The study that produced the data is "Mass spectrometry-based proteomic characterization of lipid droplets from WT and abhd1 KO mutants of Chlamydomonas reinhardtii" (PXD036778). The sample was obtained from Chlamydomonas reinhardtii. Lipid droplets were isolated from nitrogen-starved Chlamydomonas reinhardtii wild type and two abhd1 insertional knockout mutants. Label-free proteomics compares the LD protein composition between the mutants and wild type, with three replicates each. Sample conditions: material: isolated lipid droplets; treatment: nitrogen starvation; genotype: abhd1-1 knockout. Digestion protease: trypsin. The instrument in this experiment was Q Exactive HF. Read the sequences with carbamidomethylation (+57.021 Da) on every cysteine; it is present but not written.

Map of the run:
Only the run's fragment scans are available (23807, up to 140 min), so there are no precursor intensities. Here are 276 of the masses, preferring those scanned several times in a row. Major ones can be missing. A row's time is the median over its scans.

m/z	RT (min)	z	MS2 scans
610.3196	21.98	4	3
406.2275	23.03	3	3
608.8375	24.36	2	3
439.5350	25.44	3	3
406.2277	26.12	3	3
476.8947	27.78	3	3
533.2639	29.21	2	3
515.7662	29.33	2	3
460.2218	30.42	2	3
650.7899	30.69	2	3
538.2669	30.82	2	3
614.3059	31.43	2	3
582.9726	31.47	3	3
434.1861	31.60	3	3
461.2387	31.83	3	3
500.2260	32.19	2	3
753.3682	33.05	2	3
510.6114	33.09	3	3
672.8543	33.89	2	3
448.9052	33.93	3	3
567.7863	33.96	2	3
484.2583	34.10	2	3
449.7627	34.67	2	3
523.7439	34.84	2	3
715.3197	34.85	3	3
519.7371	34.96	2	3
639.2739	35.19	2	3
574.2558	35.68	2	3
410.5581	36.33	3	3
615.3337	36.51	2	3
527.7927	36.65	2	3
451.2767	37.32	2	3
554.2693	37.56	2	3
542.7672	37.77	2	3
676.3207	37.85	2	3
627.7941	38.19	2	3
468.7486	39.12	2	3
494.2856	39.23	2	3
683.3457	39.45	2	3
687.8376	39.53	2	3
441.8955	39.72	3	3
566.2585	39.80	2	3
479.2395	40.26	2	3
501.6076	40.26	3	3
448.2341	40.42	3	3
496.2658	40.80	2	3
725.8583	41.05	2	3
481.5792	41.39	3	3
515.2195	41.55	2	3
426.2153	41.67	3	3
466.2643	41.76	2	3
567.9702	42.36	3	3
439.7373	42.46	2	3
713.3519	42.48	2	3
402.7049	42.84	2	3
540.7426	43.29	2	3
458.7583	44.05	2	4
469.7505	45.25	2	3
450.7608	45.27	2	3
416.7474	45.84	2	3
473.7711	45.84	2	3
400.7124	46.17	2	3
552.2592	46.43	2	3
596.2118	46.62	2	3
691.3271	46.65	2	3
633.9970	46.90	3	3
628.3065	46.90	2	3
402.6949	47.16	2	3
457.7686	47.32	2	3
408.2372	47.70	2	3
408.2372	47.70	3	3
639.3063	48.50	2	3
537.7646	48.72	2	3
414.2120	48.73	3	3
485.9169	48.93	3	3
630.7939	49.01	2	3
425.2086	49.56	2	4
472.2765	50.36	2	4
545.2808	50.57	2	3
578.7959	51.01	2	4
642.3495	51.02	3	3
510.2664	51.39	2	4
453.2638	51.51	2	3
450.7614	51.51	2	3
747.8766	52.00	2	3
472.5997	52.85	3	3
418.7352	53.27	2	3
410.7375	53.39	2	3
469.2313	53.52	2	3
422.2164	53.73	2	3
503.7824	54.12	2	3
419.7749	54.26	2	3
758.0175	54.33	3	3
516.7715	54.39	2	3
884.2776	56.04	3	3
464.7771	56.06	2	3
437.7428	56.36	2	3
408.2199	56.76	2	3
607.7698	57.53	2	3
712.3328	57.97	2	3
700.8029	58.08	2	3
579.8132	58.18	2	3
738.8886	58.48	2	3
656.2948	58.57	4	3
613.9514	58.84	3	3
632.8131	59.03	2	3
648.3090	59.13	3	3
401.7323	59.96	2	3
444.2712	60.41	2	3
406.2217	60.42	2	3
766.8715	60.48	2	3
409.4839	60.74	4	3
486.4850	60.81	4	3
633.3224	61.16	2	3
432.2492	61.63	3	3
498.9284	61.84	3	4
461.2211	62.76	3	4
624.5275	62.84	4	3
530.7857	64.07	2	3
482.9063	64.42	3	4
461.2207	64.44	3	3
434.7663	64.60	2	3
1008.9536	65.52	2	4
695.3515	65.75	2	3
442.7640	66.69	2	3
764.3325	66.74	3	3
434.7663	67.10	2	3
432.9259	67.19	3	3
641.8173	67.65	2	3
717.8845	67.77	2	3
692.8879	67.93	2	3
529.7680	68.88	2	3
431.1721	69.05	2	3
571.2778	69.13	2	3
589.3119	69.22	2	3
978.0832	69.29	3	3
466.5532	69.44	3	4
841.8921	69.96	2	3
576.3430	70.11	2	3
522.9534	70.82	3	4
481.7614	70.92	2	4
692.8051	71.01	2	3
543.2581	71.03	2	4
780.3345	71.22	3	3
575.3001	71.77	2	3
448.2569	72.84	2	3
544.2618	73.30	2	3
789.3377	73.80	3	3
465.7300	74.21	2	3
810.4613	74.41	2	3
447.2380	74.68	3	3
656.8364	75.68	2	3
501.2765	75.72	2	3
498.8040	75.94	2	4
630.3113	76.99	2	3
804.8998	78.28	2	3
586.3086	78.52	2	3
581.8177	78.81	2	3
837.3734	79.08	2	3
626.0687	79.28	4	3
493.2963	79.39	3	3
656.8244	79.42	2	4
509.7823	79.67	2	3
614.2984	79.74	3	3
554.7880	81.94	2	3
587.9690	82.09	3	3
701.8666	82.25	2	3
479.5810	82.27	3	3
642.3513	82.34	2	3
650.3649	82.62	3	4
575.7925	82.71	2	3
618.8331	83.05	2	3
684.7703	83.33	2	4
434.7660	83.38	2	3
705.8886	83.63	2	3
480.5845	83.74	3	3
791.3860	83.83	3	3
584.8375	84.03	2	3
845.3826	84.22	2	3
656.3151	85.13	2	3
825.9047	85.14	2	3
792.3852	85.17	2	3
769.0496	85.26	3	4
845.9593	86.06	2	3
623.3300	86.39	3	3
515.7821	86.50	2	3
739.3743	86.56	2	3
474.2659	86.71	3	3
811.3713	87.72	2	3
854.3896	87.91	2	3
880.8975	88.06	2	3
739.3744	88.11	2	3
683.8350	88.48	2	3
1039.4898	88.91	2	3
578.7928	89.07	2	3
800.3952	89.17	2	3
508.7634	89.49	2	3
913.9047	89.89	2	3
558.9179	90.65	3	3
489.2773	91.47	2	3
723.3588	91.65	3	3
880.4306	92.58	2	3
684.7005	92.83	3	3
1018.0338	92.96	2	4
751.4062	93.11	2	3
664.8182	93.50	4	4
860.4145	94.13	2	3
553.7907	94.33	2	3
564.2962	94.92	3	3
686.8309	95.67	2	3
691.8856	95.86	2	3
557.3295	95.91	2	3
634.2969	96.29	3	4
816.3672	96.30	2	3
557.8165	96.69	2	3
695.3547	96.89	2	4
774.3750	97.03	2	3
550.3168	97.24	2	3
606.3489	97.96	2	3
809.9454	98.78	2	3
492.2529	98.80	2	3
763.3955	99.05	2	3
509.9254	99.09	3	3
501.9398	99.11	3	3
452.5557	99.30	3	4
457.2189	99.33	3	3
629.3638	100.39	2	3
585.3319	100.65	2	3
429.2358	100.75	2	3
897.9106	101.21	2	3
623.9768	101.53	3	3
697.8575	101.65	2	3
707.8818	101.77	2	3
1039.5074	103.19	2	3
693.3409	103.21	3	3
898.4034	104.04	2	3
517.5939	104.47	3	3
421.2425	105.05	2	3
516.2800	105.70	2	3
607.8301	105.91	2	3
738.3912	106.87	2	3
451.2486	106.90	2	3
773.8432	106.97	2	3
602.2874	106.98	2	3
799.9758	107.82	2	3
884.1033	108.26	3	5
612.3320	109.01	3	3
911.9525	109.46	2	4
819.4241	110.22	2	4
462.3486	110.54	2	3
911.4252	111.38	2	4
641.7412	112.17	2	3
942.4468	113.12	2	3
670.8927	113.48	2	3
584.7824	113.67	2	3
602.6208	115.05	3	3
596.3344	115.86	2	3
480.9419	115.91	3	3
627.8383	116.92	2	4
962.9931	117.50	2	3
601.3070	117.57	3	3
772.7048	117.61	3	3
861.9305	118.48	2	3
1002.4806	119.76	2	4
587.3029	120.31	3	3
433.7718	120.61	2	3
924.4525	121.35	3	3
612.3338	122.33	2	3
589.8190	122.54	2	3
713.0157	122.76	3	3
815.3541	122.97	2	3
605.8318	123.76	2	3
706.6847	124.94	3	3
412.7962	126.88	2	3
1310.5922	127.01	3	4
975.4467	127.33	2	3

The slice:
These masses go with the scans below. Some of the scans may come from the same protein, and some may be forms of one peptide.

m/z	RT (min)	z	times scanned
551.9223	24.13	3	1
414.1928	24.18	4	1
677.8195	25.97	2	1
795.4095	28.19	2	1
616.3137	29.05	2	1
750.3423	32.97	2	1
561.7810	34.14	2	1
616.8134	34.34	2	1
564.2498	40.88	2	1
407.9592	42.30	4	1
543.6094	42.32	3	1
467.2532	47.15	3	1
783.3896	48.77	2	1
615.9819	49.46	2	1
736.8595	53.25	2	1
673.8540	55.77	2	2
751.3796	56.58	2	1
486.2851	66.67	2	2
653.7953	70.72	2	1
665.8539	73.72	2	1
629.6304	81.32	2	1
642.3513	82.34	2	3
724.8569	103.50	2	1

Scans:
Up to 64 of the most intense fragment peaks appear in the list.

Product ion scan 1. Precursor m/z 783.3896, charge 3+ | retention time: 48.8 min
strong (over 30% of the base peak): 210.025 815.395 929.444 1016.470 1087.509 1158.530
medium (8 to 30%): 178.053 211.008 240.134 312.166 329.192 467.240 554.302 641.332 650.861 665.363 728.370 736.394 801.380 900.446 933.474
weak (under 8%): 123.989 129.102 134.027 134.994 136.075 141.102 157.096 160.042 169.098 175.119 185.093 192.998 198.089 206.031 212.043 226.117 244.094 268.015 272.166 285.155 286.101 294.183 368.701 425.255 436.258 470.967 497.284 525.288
Fragment annotation:
- y1 +R, 175.12
- y3 +PG, 329.19
- y5 +PA, 497.28
- y6 +G, 554.30
- y7 +S, 641.33
- y8 +S, 728.37
- y9 +S, 815.40
- y10 +N, 929.44
- y11 +S, 1016.47
- y12 +A, 1087.51
- y13 +A, 1158.53
- b2 +SP, 185.09
- b8, 665.36
- b9 +A, 736.39
- y3-NH3, 312.17
- b12-H2O, 933.47
- a2, 157.10
- internal-AP-CO, 141.10
- internal-AP, 169.10
- internal-GPA, 226.12
- internal-APA, 240.13
- internal-AAAA, 285.16
- internal-PPV, 294.18
Possible identities:
1. SPPVAAAAAGSAPAAAASNSSSGPAPGR (0.99)

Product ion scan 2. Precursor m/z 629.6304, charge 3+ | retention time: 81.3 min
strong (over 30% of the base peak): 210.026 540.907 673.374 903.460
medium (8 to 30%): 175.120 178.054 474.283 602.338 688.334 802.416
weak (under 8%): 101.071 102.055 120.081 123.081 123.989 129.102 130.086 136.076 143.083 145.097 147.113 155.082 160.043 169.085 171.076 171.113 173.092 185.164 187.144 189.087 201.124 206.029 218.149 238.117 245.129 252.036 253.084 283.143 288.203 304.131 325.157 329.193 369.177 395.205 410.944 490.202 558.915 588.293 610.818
Fragment annotation: nothing assigned
Possible identities: none found

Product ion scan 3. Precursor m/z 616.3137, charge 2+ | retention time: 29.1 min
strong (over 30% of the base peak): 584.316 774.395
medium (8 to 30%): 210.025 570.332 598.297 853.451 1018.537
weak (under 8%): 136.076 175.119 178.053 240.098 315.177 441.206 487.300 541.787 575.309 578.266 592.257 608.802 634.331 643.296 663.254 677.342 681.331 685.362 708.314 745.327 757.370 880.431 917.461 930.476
Fragment annotation:
- y1 +R, 175.12
- y4 +AQL, 487.30
- y5 +M[+15.9949], 634.33
- y8 +PAD, 917.46
- b3 +ASR, 315.18
- b6 +PAD, 598.30
- b7 +M[+15.9949], 745.33
- y6-CH4SO, 685.36
- y8-CH4SO, 853.45
- b7-CH4SO, 681.33
- b9-CH4SO, 880.43
- parent-CH4SO++, 584.32
Possible identities:
1. ASRPADM[+15.9949]AQLR (0.75)

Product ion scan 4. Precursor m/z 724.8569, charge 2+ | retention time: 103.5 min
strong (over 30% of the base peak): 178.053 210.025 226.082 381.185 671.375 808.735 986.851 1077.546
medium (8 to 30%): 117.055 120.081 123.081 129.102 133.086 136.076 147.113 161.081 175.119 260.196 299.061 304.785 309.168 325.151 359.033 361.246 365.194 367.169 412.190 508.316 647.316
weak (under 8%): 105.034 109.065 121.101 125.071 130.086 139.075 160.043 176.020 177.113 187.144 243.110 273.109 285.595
Fragment annotation:
- y1 +K, 147.11
- y2 +L, 260.20
- y3 +T, 361.25
- y4 +F, 508.32
- y5 +Y, 671.38
- y9, 1077.55
- y1-H2O, 129.10
- y1-NH3, 130.09
- b2-H2O, 226.08
- internal-TFY, 412.19
- F immonium, 120.08
- Y immonium, 136.08
Possible identities:
1. ENQGTTFYFTLK (0.99)

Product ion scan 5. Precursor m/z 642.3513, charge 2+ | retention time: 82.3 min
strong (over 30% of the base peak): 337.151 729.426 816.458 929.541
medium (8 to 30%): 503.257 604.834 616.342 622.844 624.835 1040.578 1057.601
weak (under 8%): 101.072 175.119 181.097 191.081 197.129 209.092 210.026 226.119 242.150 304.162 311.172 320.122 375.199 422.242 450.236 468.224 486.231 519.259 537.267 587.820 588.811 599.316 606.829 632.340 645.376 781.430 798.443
Fragment annotation:
- y1 +R, 175.12
- y2 +E, 304.16
- y3 +A, 375.20
- y4 +Q, 503.26
- y5 +L, 616.34
- y6 +L, 729.43
- y7 +S, 816.46
- y8 +L, 929.54
- y9 +Q, 1057.60
- y4-NH3, 486.23
- y5-NH3, 599.32
- y7-H2O, 798.44
- y9-NH3, 1040.58
- b2-H2O, 209.09
- b3-H2O, 337.15
- b4-H2O, 450.24
- b5-H2O, 537.27
- internal-PQ, 226.12
- internal-QL, 242.15
- Q immonium, 101.07
Possible identities:
1. EPQLSLLQAER (0.99)

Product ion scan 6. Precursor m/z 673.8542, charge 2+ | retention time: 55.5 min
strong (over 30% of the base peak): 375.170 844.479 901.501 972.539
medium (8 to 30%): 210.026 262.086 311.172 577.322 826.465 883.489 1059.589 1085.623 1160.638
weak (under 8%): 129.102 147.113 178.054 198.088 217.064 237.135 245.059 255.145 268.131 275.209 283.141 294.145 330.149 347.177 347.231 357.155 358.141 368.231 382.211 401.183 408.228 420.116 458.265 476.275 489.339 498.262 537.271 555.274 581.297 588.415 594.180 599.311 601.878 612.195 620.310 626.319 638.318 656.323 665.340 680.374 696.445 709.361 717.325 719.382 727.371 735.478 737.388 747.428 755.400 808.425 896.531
Fragment annotation:
- y1 +K, 147.11
- y3 +TV, 347.23
- y4 +E, 476.28
- y5 +T, 577.32
- y7 +GL, 747.43
- y8 +P, 844.48
- y9 +G, 901.50
- y10 +A, 972.54
- y11 +L, 1085.62
- b2 +M[+15.9949]N, 262.09
- b3 +L, 375.17
- y1-H2O, 129.10
- y4-H2O, 458.27
- y8-H2O, 826.47
- y9-H2O, 883.49
- b2-CH4SO, 198.09
- b2-NH3, 245.06
- b3-CH4SO, 311.17
- b3-NH3, 358.14
- b4-CH4SO, 382.21
- a3, 347.18
- parent-NH3++, 665.34
- internal-AGPG, 283.14
Possible identities:
1. M[+15.9949]NLAGPGLTETVK (0.99)

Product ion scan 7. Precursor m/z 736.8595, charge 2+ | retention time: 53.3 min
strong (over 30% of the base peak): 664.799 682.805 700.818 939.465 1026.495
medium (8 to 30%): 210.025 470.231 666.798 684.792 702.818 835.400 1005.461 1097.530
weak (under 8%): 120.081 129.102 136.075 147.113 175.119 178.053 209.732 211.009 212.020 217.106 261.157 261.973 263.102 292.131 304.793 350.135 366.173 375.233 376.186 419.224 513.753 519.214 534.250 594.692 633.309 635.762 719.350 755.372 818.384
Fragment annotation:
- y1 +R, 175.12
- y3 +SL, 375.23
- y6 +HQD, 755.37
- y8 +PS, 939.47
- y8++, 470.23
- y9 +S, 1026.50
- y9++, 513.75
- y10 +A, 1097.53
- b2 +FD, 263.10
- b3 +I, 376.19
- b5 +AS, 534.25
- F immonium, 120.08
Possible identities:
1. FDIASPSHQDSLR (0.99)

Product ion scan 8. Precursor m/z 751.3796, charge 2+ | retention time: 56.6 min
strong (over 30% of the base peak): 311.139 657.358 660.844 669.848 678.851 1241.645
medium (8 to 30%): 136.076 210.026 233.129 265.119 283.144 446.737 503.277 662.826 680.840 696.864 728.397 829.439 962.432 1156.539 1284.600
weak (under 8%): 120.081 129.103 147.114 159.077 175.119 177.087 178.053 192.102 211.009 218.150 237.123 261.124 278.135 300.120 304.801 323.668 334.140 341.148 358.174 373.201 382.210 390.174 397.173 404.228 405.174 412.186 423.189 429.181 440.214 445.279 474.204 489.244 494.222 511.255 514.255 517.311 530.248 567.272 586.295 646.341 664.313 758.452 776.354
Fragment annotation:
- y1 +K, 147.11
- y2 +A, 218.15
- y5 +GAV, 445.28
- y7 +PD, 657.36
- y8 +A, 728.40
- y9 +T, 829.44
- y13, 1241.65
- y14++ +P, 669.85
- b2 +YP, 261.12
- b3 +P, 358.17
- b13, 1284.60
- y1-H2O, 129.10
- y14-H2O++, 660.84
- a2, 233.13
- internal-PSD, 300.12
- internal-APDG, 341.15
- internal-PPSD, 397.17
- internal-PDGAV, 440.21
- internal-PDGAVA, 511.26
- internal-PSDIT, 514.26
- Y immonium, 136.08
Possible identities:
1. YPPSDITAPDGAVAK (0.99)

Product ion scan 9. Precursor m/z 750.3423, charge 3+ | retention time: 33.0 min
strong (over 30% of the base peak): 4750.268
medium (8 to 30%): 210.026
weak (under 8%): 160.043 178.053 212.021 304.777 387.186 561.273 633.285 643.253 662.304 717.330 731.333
Fragment annotation: nothing assigned
Possible identities: unknown

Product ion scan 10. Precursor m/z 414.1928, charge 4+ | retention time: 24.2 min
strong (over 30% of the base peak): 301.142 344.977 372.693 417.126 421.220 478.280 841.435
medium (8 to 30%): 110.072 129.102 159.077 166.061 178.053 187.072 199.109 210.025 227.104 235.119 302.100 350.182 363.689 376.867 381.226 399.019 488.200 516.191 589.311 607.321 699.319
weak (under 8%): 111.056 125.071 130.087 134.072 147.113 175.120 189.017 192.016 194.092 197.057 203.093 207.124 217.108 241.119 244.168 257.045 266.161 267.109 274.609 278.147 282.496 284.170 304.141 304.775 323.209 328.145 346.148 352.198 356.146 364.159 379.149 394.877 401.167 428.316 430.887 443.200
Fragment annotation:
- y1 +K, 147.11
- y2 +H, 284.17
- y3 +P, 381.23
- y4 +P, 478.28
- y5 +E, 607.32
- y6++ +H, 372.69
- y7 +P, 841.44
- y7++, 421.22
- b2 +DA, 187.07
- b3 +D, 302.10
- b4 +D, 417.13
- b5 +V, 516.19
- y1-H2O, 129.10
- y1-NH3, 130.09
- y2-H2O, 266.16
- y5-H2O, 589.31
- y6-H2O++, 363.69
- a2, 159.08
- a5, 488.20
- internal-PE-CO, 199.11
- internal-PH-CO, 207.12
- internal-PE, 227.10
- internal-PH, 235.12
- internal-HE, 267.11
- internal-ADDV, 401.17
- H immonium, 110.07
Possible identities:
1. DADDVAPEPHEPPHK (0.99)

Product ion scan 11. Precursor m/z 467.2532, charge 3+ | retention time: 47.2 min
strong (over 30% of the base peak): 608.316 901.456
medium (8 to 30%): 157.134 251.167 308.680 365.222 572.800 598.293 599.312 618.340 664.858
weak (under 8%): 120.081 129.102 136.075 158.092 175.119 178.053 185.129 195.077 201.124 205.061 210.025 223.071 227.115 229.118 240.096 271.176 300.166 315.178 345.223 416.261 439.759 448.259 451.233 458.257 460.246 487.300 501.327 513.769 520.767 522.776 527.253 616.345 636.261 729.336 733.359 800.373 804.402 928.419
Fragment annotation:
- y1 +R, 175.12
- y3 +QL, 416.26
- y4 +A, 487.30
- y5 +M, 618.34
- y6 +D, 733.36
- y7 +A, 804.40
- y8 +P, 901.46
- y8++, 451.23
- y10++ +SR, 572.80
- y11++ +A, 608.32
- y12++ +L, 664.86
- b2 +AL, 185.13
- y1-NH3, 158.09
- y2-NH3, 271.18
- y9-NH3++, 520.77
- y11-H2O++, 599.31
- a2, 157.13
- internal-ASR, 315.18
Possible identities:
1. ALASRPADMAQLR (0.99)

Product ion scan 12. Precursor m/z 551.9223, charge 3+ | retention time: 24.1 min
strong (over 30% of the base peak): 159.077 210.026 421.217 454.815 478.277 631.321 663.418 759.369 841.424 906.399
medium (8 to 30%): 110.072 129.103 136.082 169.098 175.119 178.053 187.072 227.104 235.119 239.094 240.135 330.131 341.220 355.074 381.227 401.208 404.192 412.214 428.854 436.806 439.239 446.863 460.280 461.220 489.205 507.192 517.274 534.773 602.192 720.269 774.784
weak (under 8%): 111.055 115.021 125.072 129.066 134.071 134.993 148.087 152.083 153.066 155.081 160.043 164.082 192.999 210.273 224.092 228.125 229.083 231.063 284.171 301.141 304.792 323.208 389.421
Same neutral mass as scan 10, at another charge and at about the same time. Shared peaks include scan 10's b2, y2, y3, y4, y7 and y7++.
Fragment annotation:
- y2 +HK, 284.17
- y3 +P, 381.23
- y4 +P, 478.28
- y7 +PHE, 841.42
- y7++, 421.22
- b2 +DA, 187.07
- y1-H2O, 129.10
- y7-H2O++, 412.21
- a2, 159.08
- internal-DDV, 330.13
- H immonium, 110.07
Possible identities:
1. DADDVAPEPHEPPHK (0.85)

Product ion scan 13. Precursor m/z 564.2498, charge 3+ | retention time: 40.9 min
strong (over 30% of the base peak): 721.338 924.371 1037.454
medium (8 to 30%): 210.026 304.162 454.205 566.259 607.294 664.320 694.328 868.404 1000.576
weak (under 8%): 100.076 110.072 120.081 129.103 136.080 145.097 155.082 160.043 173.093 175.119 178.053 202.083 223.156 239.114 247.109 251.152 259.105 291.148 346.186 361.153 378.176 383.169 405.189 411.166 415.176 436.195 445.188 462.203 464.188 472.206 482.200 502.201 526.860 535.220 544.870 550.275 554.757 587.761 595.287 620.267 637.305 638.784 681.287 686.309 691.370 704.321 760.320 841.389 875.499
Fragment annotation:
- y1 +R, 175.12
- y2 +E, 304.16
- y4 +FD, 566.26
- y5 +D, 681.29
- y8 +GGE, 924.37
- y9 +L, 1037.45
- y10++ +H, 587.76
- b2 +AT, 173.09
- b2-H2O, 155.08
- a2, 145.10
- internal-HL-CO, 223.16
- internal-TH, 239.11
- internal-HL, 251.15
- internal-GDTH, 411.17
- H immonium, 110.07
- F immonium, 120.08
Possible identities:
1. ATAGDTHLGGEDFDER (0.99)

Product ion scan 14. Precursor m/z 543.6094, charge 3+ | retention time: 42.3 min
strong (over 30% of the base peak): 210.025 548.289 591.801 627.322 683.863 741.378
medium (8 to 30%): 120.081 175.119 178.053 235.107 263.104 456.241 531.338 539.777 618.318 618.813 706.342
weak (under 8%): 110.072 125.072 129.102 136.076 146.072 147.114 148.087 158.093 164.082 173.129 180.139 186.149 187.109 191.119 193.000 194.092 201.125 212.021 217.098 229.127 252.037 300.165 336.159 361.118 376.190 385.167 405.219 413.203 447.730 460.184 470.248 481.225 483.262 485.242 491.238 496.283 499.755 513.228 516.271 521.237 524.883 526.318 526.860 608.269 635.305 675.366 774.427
Relative to scan 7, the neutral mass is about 156.10 Da heavier. Shared peaks include scan 7's b2, b3 and y1. Shifted by that mass, divided by the ion's charge: scan 7's y3 to 531.34 (y4 here), y8++ to 548.29 (y9++ here), y9++ to 591.80 (y10++ here).
Fragment annotation:
- y1 +R, 175.12
- y4 +SLR, 531.34
- y6 +QD, 774.43
- y7++ +H, 456.24
- y8++ +S, 499.76
- y9++ +P, 548.29
- y10++ +S, 591.80
- y11++ +A, 627.32
- y12++ +I, 683.86
- y13++ +D, 741.38
- b2 +FD, 263.10
- b3 +I, 376.19
- y1-NH3, 158.09
- y7-NH3++, 447.73
- y9-NH3++, 539.78
- y11-H2O++, 618.32
- y11-NH3++, 618.81
- a2, 235.11
- internal-SL-CO, 173.13
- internal-SL, 201.13
- H immonium, 110.07
- F immonium, 120.08
Possible identities:
1. FDIASPSHQDSLRR (0.99)

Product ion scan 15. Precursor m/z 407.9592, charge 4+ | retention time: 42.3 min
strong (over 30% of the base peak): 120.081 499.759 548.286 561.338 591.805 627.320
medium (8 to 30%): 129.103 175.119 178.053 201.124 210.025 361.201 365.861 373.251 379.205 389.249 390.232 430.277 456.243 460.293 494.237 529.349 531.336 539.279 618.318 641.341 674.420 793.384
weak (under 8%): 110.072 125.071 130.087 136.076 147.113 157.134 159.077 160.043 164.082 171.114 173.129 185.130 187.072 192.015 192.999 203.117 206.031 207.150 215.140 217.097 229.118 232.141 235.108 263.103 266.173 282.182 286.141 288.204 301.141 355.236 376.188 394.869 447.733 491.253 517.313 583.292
The same neutral mass as scan 14, in a different charge state and at about the same time. Shared peaks include scan 14's b3, y1, y4, y7++, y8++, y9++, y10++ and y11++.
Fragment annotation:
- y1 +R, 175.12
- y4 +SLR, 531.34
- y4++, 266.17
- y7++ +HQD, 456.24
- y8++ +S, 499.76
- y9++ +P, 548.29
- y9+++, 365.86
- y10++ +S, 591.81
- y10+++, 394.87
- y11++ +A, 627.32
- b2 +FD, 263.10
- b3 +I, 376.19
- y6-NH3++, 379.21
- y7-NH3++, 447.73
- y8-NH3++, 491.25
- y9-H2O++, 539.28
- y10-NH3++, 583.29
- y11-H2O++, 618.32
- a2, 235.11
- internal-IA-CO, 157.13
- internal-AS, 159.08
- internal-SL-CO, 173.13
- internal-IA, 185.13
- internal-SL, 201.12
- internal-DI, 229.12
- H immonium, 110.07
- F immonium, 120.08
Possible identities:
1. FDIASPSHQDSLRR (0.99)

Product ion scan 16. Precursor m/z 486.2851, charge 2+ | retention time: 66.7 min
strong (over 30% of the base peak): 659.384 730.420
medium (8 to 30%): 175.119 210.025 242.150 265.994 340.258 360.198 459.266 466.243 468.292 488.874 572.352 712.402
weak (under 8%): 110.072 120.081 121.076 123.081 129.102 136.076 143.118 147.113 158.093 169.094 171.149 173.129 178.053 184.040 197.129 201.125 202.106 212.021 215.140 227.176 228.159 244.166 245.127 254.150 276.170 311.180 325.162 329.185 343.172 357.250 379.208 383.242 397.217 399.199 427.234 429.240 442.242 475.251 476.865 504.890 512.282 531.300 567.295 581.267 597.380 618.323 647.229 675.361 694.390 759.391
Fragment annotation:
- y1 +R, 175.12
- y3 +GQ, 360.20
- y4 +V, 459.27
- y5 +L, 572.35
- y6 +S, 659.38
- y7 +A, 730.42
- b3 +AGL, 242.15
- y1-NH3, 158.09
- y3-NH3, 343.17
- y4-NH3, 442.24
- internal-SL-CO, 173.13
- internal-SL, 201.13
- internal-GLAS, 329.19
Possible identities:
1. AGLASLVGQR (0.99)

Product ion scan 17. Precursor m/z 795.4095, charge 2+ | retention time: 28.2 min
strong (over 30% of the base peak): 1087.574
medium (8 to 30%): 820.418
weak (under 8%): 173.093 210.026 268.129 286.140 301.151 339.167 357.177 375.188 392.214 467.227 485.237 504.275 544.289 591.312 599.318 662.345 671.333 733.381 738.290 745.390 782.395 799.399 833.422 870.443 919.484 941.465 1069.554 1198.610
Fragment annotation:
- y6, 504.28
- y7 +S, 591.31
- y8 +A, 662.35
- y9 +A, 733.38
- y10 +S, 820.42
- y11 +V, 919.48
- y13 +PA, 1087.57
- y13++, 544.29
- b4, 375.19
- b7 +QPA, 671.33
- y13-H2O, 1069.55
- y14-NH3, 1198.61
- y14-H2O++, 599.32
- b3-H2O, 286.14
- b4-H2O, 357.18
- b5-H2O, 485.24
- internal-TA, 173.09
- internal-TAQ, 301.15
Possible identities:
1. TTTAQPAVSAASSGAAAK (0.90)

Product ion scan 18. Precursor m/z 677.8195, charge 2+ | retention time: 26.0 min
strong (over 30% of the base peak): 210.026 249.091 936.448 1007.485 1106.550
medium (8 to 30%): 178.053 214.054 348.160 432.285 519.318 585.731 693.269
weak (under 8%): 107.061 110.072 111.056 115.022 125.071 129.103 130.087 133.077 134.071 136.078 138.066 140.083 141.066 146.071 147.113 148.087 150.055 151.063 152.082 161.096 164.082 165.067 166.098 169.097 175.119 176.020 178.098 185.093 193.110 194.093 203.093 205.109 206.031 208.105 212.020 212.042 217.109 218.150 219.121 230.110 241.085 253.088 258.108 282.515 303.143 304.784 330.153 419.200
Fragment annotation:
- y1 +K, 147.11
- y2 +A, 218.15
- y4 +TI, 432.29
- y5 +S, 519.32
- y8 +CQE, 936.45
- y9 +A, 1007.49
- y10 +V, 1106.55
- b2 +TM[+15.9949], 249.09
- b3 +V, 348.16
- b4 +A, 419.20
- y1-H2O, 129.10
- y1-NH3, 130.09
- b2-CH4SO, 185.09
- b3-H2O, 330.15
- internal-QE, 258.11
Possible identities:
1. TM[+15.9949]VACQESTIAK (0.99)

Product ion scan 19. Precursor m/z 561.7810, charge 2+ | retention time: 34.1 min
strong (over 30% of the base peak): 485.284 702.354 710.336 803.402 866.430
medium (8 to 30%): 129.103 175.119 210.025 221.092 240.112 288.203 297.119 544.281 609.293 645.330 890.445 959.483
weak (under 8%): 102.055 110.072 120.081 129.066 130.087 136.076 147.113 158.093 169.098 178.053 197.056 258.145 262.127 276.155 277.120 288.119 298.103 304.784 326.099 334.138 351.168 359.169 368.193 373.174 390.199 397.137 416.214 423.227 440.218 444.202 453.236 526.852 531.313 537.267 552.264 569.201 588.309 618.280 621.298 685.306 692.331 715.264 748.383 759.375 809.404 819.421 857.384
Fragment annotation:
- y1 +R, 175.12
- y2 +L, 288.20
- y5 +GQD, 588.31
- y6 +G, 645.33
- y7 +G, 702.35
- y8 +T, 803.40
- y10 +GV, 959.48
- b2 +YG, 221.09
- y1-NH3, 158.09
- internal-GVT, 258.15
- Y immonium, 136.08
Possible identities:
1. YGVTGGGQDLR (0.99)

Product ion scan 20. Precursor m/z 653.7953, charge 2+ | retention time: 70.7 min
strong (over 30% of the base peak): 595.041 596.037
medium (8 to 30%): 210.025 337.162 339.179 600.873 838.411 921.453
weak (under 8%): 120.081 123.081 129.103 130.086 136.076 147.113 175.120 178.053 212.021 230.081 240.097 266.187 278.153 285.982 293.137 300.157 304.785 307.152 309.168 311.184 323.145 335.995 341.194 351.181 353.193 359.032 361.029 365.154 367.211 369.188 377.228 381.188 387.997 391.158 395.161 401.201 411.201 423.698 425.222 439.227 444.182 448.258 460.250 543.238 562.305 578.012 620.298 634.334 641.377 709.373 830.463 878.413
Fragment annotation:
- y1 +K, 147.11
- y2 +M, 278.15
- y3 +V, 377.23
- y4 +A, 448.26
- y5 +N, 562.31
- y6 +F, 709.37
- y7 +E, 838.41
- y1-H2O, 129.10
- y1-NH3, 130.09
- y7-NH3++, 411.20
- y8-CH4SO, 921.45
- F immonium, 120.08
- Y immonium, 136.08
Possible identities:
1. ASYM[+15.9949]EFNAVMK (0.90)

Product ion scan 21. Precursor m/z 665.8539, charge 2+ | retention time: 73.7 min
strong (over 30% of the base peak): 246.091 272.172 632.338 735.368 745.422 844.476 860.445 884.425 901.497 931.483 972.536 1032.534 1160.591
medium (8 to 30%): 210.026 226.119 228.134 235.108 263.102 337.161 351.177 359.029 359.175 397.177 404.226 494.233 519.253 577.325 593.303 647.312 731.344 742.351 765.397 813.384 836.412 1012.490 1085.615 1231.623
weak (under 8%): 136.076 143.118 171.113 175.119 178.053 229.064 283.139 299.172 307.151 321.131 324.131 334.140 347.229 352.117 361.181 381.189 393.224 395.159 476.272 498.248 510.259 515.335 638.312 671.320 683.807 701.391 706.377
Compared with scan 6, this peptide measures about 16.00 Da lighter. Recurring here: that scan's y3, y4, y5, y8, y9, y10 and y11. Shifted by that mass: scan 6's b2 to 246.09, b3 to 359.18.
Fragment annotation:
- y3 +TVK, 347.23
- y4 +E, 476.27
- y5 +T, 577.33
- y8 +PGL, 844.48
- y9 +G, 901.50
- y10 +A, 972.54
- y11 +L, 1085.62
- b2 +MN, 246.09
- b3 +L, 359.18
- b2-NH3, 229.06
- internal-AGP, 226.12
- internal-AGPG, 283.14
- internal-NLA, 299.17
Possible identities:
1. MNLAGPGLTETVK (0.99)

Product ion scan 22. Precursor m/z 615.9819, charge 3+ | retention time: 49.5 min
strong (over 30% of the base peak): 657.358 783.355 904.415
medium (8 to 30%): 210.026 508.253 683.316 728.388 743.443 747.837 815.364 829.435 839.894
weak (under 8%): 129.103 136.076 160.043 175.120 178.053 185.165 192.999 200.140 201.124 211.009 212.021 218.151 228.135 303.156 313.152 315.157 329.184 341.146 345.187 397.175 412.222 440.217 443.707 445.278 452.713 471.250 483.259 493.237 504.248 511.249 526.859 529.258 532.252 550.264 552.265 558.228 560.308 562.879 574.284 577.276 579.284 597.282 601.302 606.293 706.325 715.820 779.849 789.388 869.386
Relative to scan 8, this peptide measures about 344.18 Da heavier. Shared peaks include scan 8's y2, y5, y7, y8 and y9.
Fragment annotation:
- y2 +AK, 218.15
- y5 +GAV, 445.28
- y6 +D, 560.31
- y7 +P, 657.36
- y7++, 329.18
- y8 +A, 728.39
- y9 +T, 829.44
- b3 +STR, 345.19
- b4 +Y, 508.25
- b5++ +P, 303.16
- b7 +PS, 789.39
- b8 +D, 904.42
- b8++, 452.71
- y1-H2O, 129.10
- y2-H2O, 200.14
- y2-NH3, 201.12
- b8-H2O++, 443.71
- internal-GAV, 228.14
- internal-APDG, 341.15
- internal-PPSD, 397.18
- internal-PDGAV, 440.22
- internal-PDGAVA, 511.25
- Y immonium, 136.08
Possible identities:
1. STRYPPSDITAPDGAVAK (0.99)

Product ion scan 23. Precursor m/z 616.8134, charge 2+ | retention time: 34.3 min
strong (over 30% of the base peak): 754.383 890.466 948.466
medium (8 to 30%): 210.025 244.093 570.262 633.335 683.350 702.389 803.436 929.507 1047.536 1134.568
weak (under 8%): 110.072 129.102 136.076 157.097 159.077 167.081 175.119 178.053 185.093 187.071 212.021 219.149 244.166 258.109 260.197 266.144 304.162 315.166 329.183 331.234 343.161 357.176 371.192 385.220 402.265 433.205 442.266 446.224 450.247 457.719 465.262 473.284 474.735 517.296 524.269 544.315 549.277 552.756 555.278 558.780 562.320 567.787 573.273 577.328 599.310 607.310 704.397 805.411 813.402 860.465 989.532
Fragment annotation:
- y1 +R, 175.12
- y5, 473.28
- y6 +A, 544.32
- y8 +SA, 702.39
- y9 +T, 803.44
- y10 +S, 890.47
- y11 +V, 989.53
- b2 +DA, 187.07
- b3 +G, 244.09
- b4 +V, 343.16
- y4-NH3, 385.22
- a2, 159.08
- a4, 315.17
Possible identities:
1. DAGVSTSAAAGGIR (0.99)

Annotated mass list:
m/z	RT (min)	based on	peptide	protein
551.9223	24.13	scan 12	DADDVAPEPHEPPHK	ELMO domain-containing protein (A0A2K3D5R4)
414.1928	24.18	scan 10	DADDVAPEPHEPPHK	ELMO domain-containing protein (A0A2K3D5R4)
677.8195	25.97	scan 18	TM[+15.9949]VACQESTIAK	Ubiquinol oxidase (A8IEF7)
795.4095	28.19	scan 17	TTTAQPAVSAASSGAAAK	Uncharacterized protein (A8IQZ0)
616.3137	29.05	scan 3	ASRPADM[+15.9949]AQLR (uncertain)	ELMO domain-containing protein (A0A2K3D5R4), if the peptide is right
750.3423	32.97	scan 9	no label	-
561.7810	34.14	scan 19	YGVTGGGQDLR	Uncharacterized protein (A0A2K3DTG8)
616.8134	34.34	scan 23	DAGVSTSAAAGGIR	Uncharacterized protein (A0A2K3DTG8)
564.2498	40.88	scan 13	ATAGDTHLGGEDFDER	Uncharacterized protein (A8JEU4)
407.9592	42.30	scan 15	FDIASPSHQDSLRR	ELMO domain-containing protein (A0A2K3D5R4)
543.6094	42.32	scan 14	FDIASPSHQDSLRR	ELMO domain-containing protein (A0A2K3D5R4)
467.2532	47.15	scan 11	ALASRPADMAQLR	ELMO domain-containing protein (A0A2K3D5R4)
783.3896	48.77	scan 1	SPPVAAAAAGSAPAAAASNSSSGPAPGR	Uncharacterized protein (A0A2K3DTG8)
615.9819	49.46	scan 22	STRYPPSDITAPDGAVAK	Ubiquinol oxidase (A8IEF7)
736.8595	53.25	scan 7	FDIASPSHQDSLR	ELMO domain-containing protein (A0A2K3D5R4)
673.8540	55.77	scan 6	M[+15.9949]NLAGPGLTETVK	Succinate dehydrogenase [ubiquinone] cytochrome b small subunit (A0A1Q2XCW7)
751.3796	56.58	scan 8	YPPSDITAPDGAVAK	Ubiquinol oxidase (A8IEF7)
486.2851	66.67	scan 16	AGLASLVGQR	Uncharacterized protein (A0A2K3DTG8)
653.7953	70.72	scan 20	ASYM[+15.9949]EFNAVMK	ELMO domain-containing protein (A0A2K3D5R4)
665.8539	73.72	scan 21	MNLAGPGLTETVK	Succinate dehydrogenase [ubiquinone] cytochrome b small subunit (A0A1Q2XCW7)
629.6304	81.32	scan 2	no label	-
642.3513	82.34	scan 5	EPQLSLLQAER	ELMO domain-containing protein (A0A2K3D5R4)
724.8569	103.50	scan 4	ENQGTTFYFTLK	histidine kinase (A0A2K3E007)

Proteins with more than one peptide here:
- Scans 1, 16, 19 and 23: 4 peptides of Uncharacterized protein (CHLRE_04g217933v5, A0A2K3DTG8). These scans cover residues 63-76, 215-252 and 304-314 of its 357 residues.
- Scans 5, 7, 10, 11, 12, 14, 15 and 20: 6 peptides of ELMO domain-containing protein (CHLRE_12g557252v5, A0A2K3D5R4). These scans cover residues 27-41, 100-110, 122-135, 291-301 and 310-322 of its 336 residues. Scan 3 may belong here too.
- Scans 8, 18 and 22: 3 peptides of Ubiquinol oxidase (CHLRE_03g172500v5, A8IEF7). These scans cover residues 96-113 and 392-403 of its 416 residues.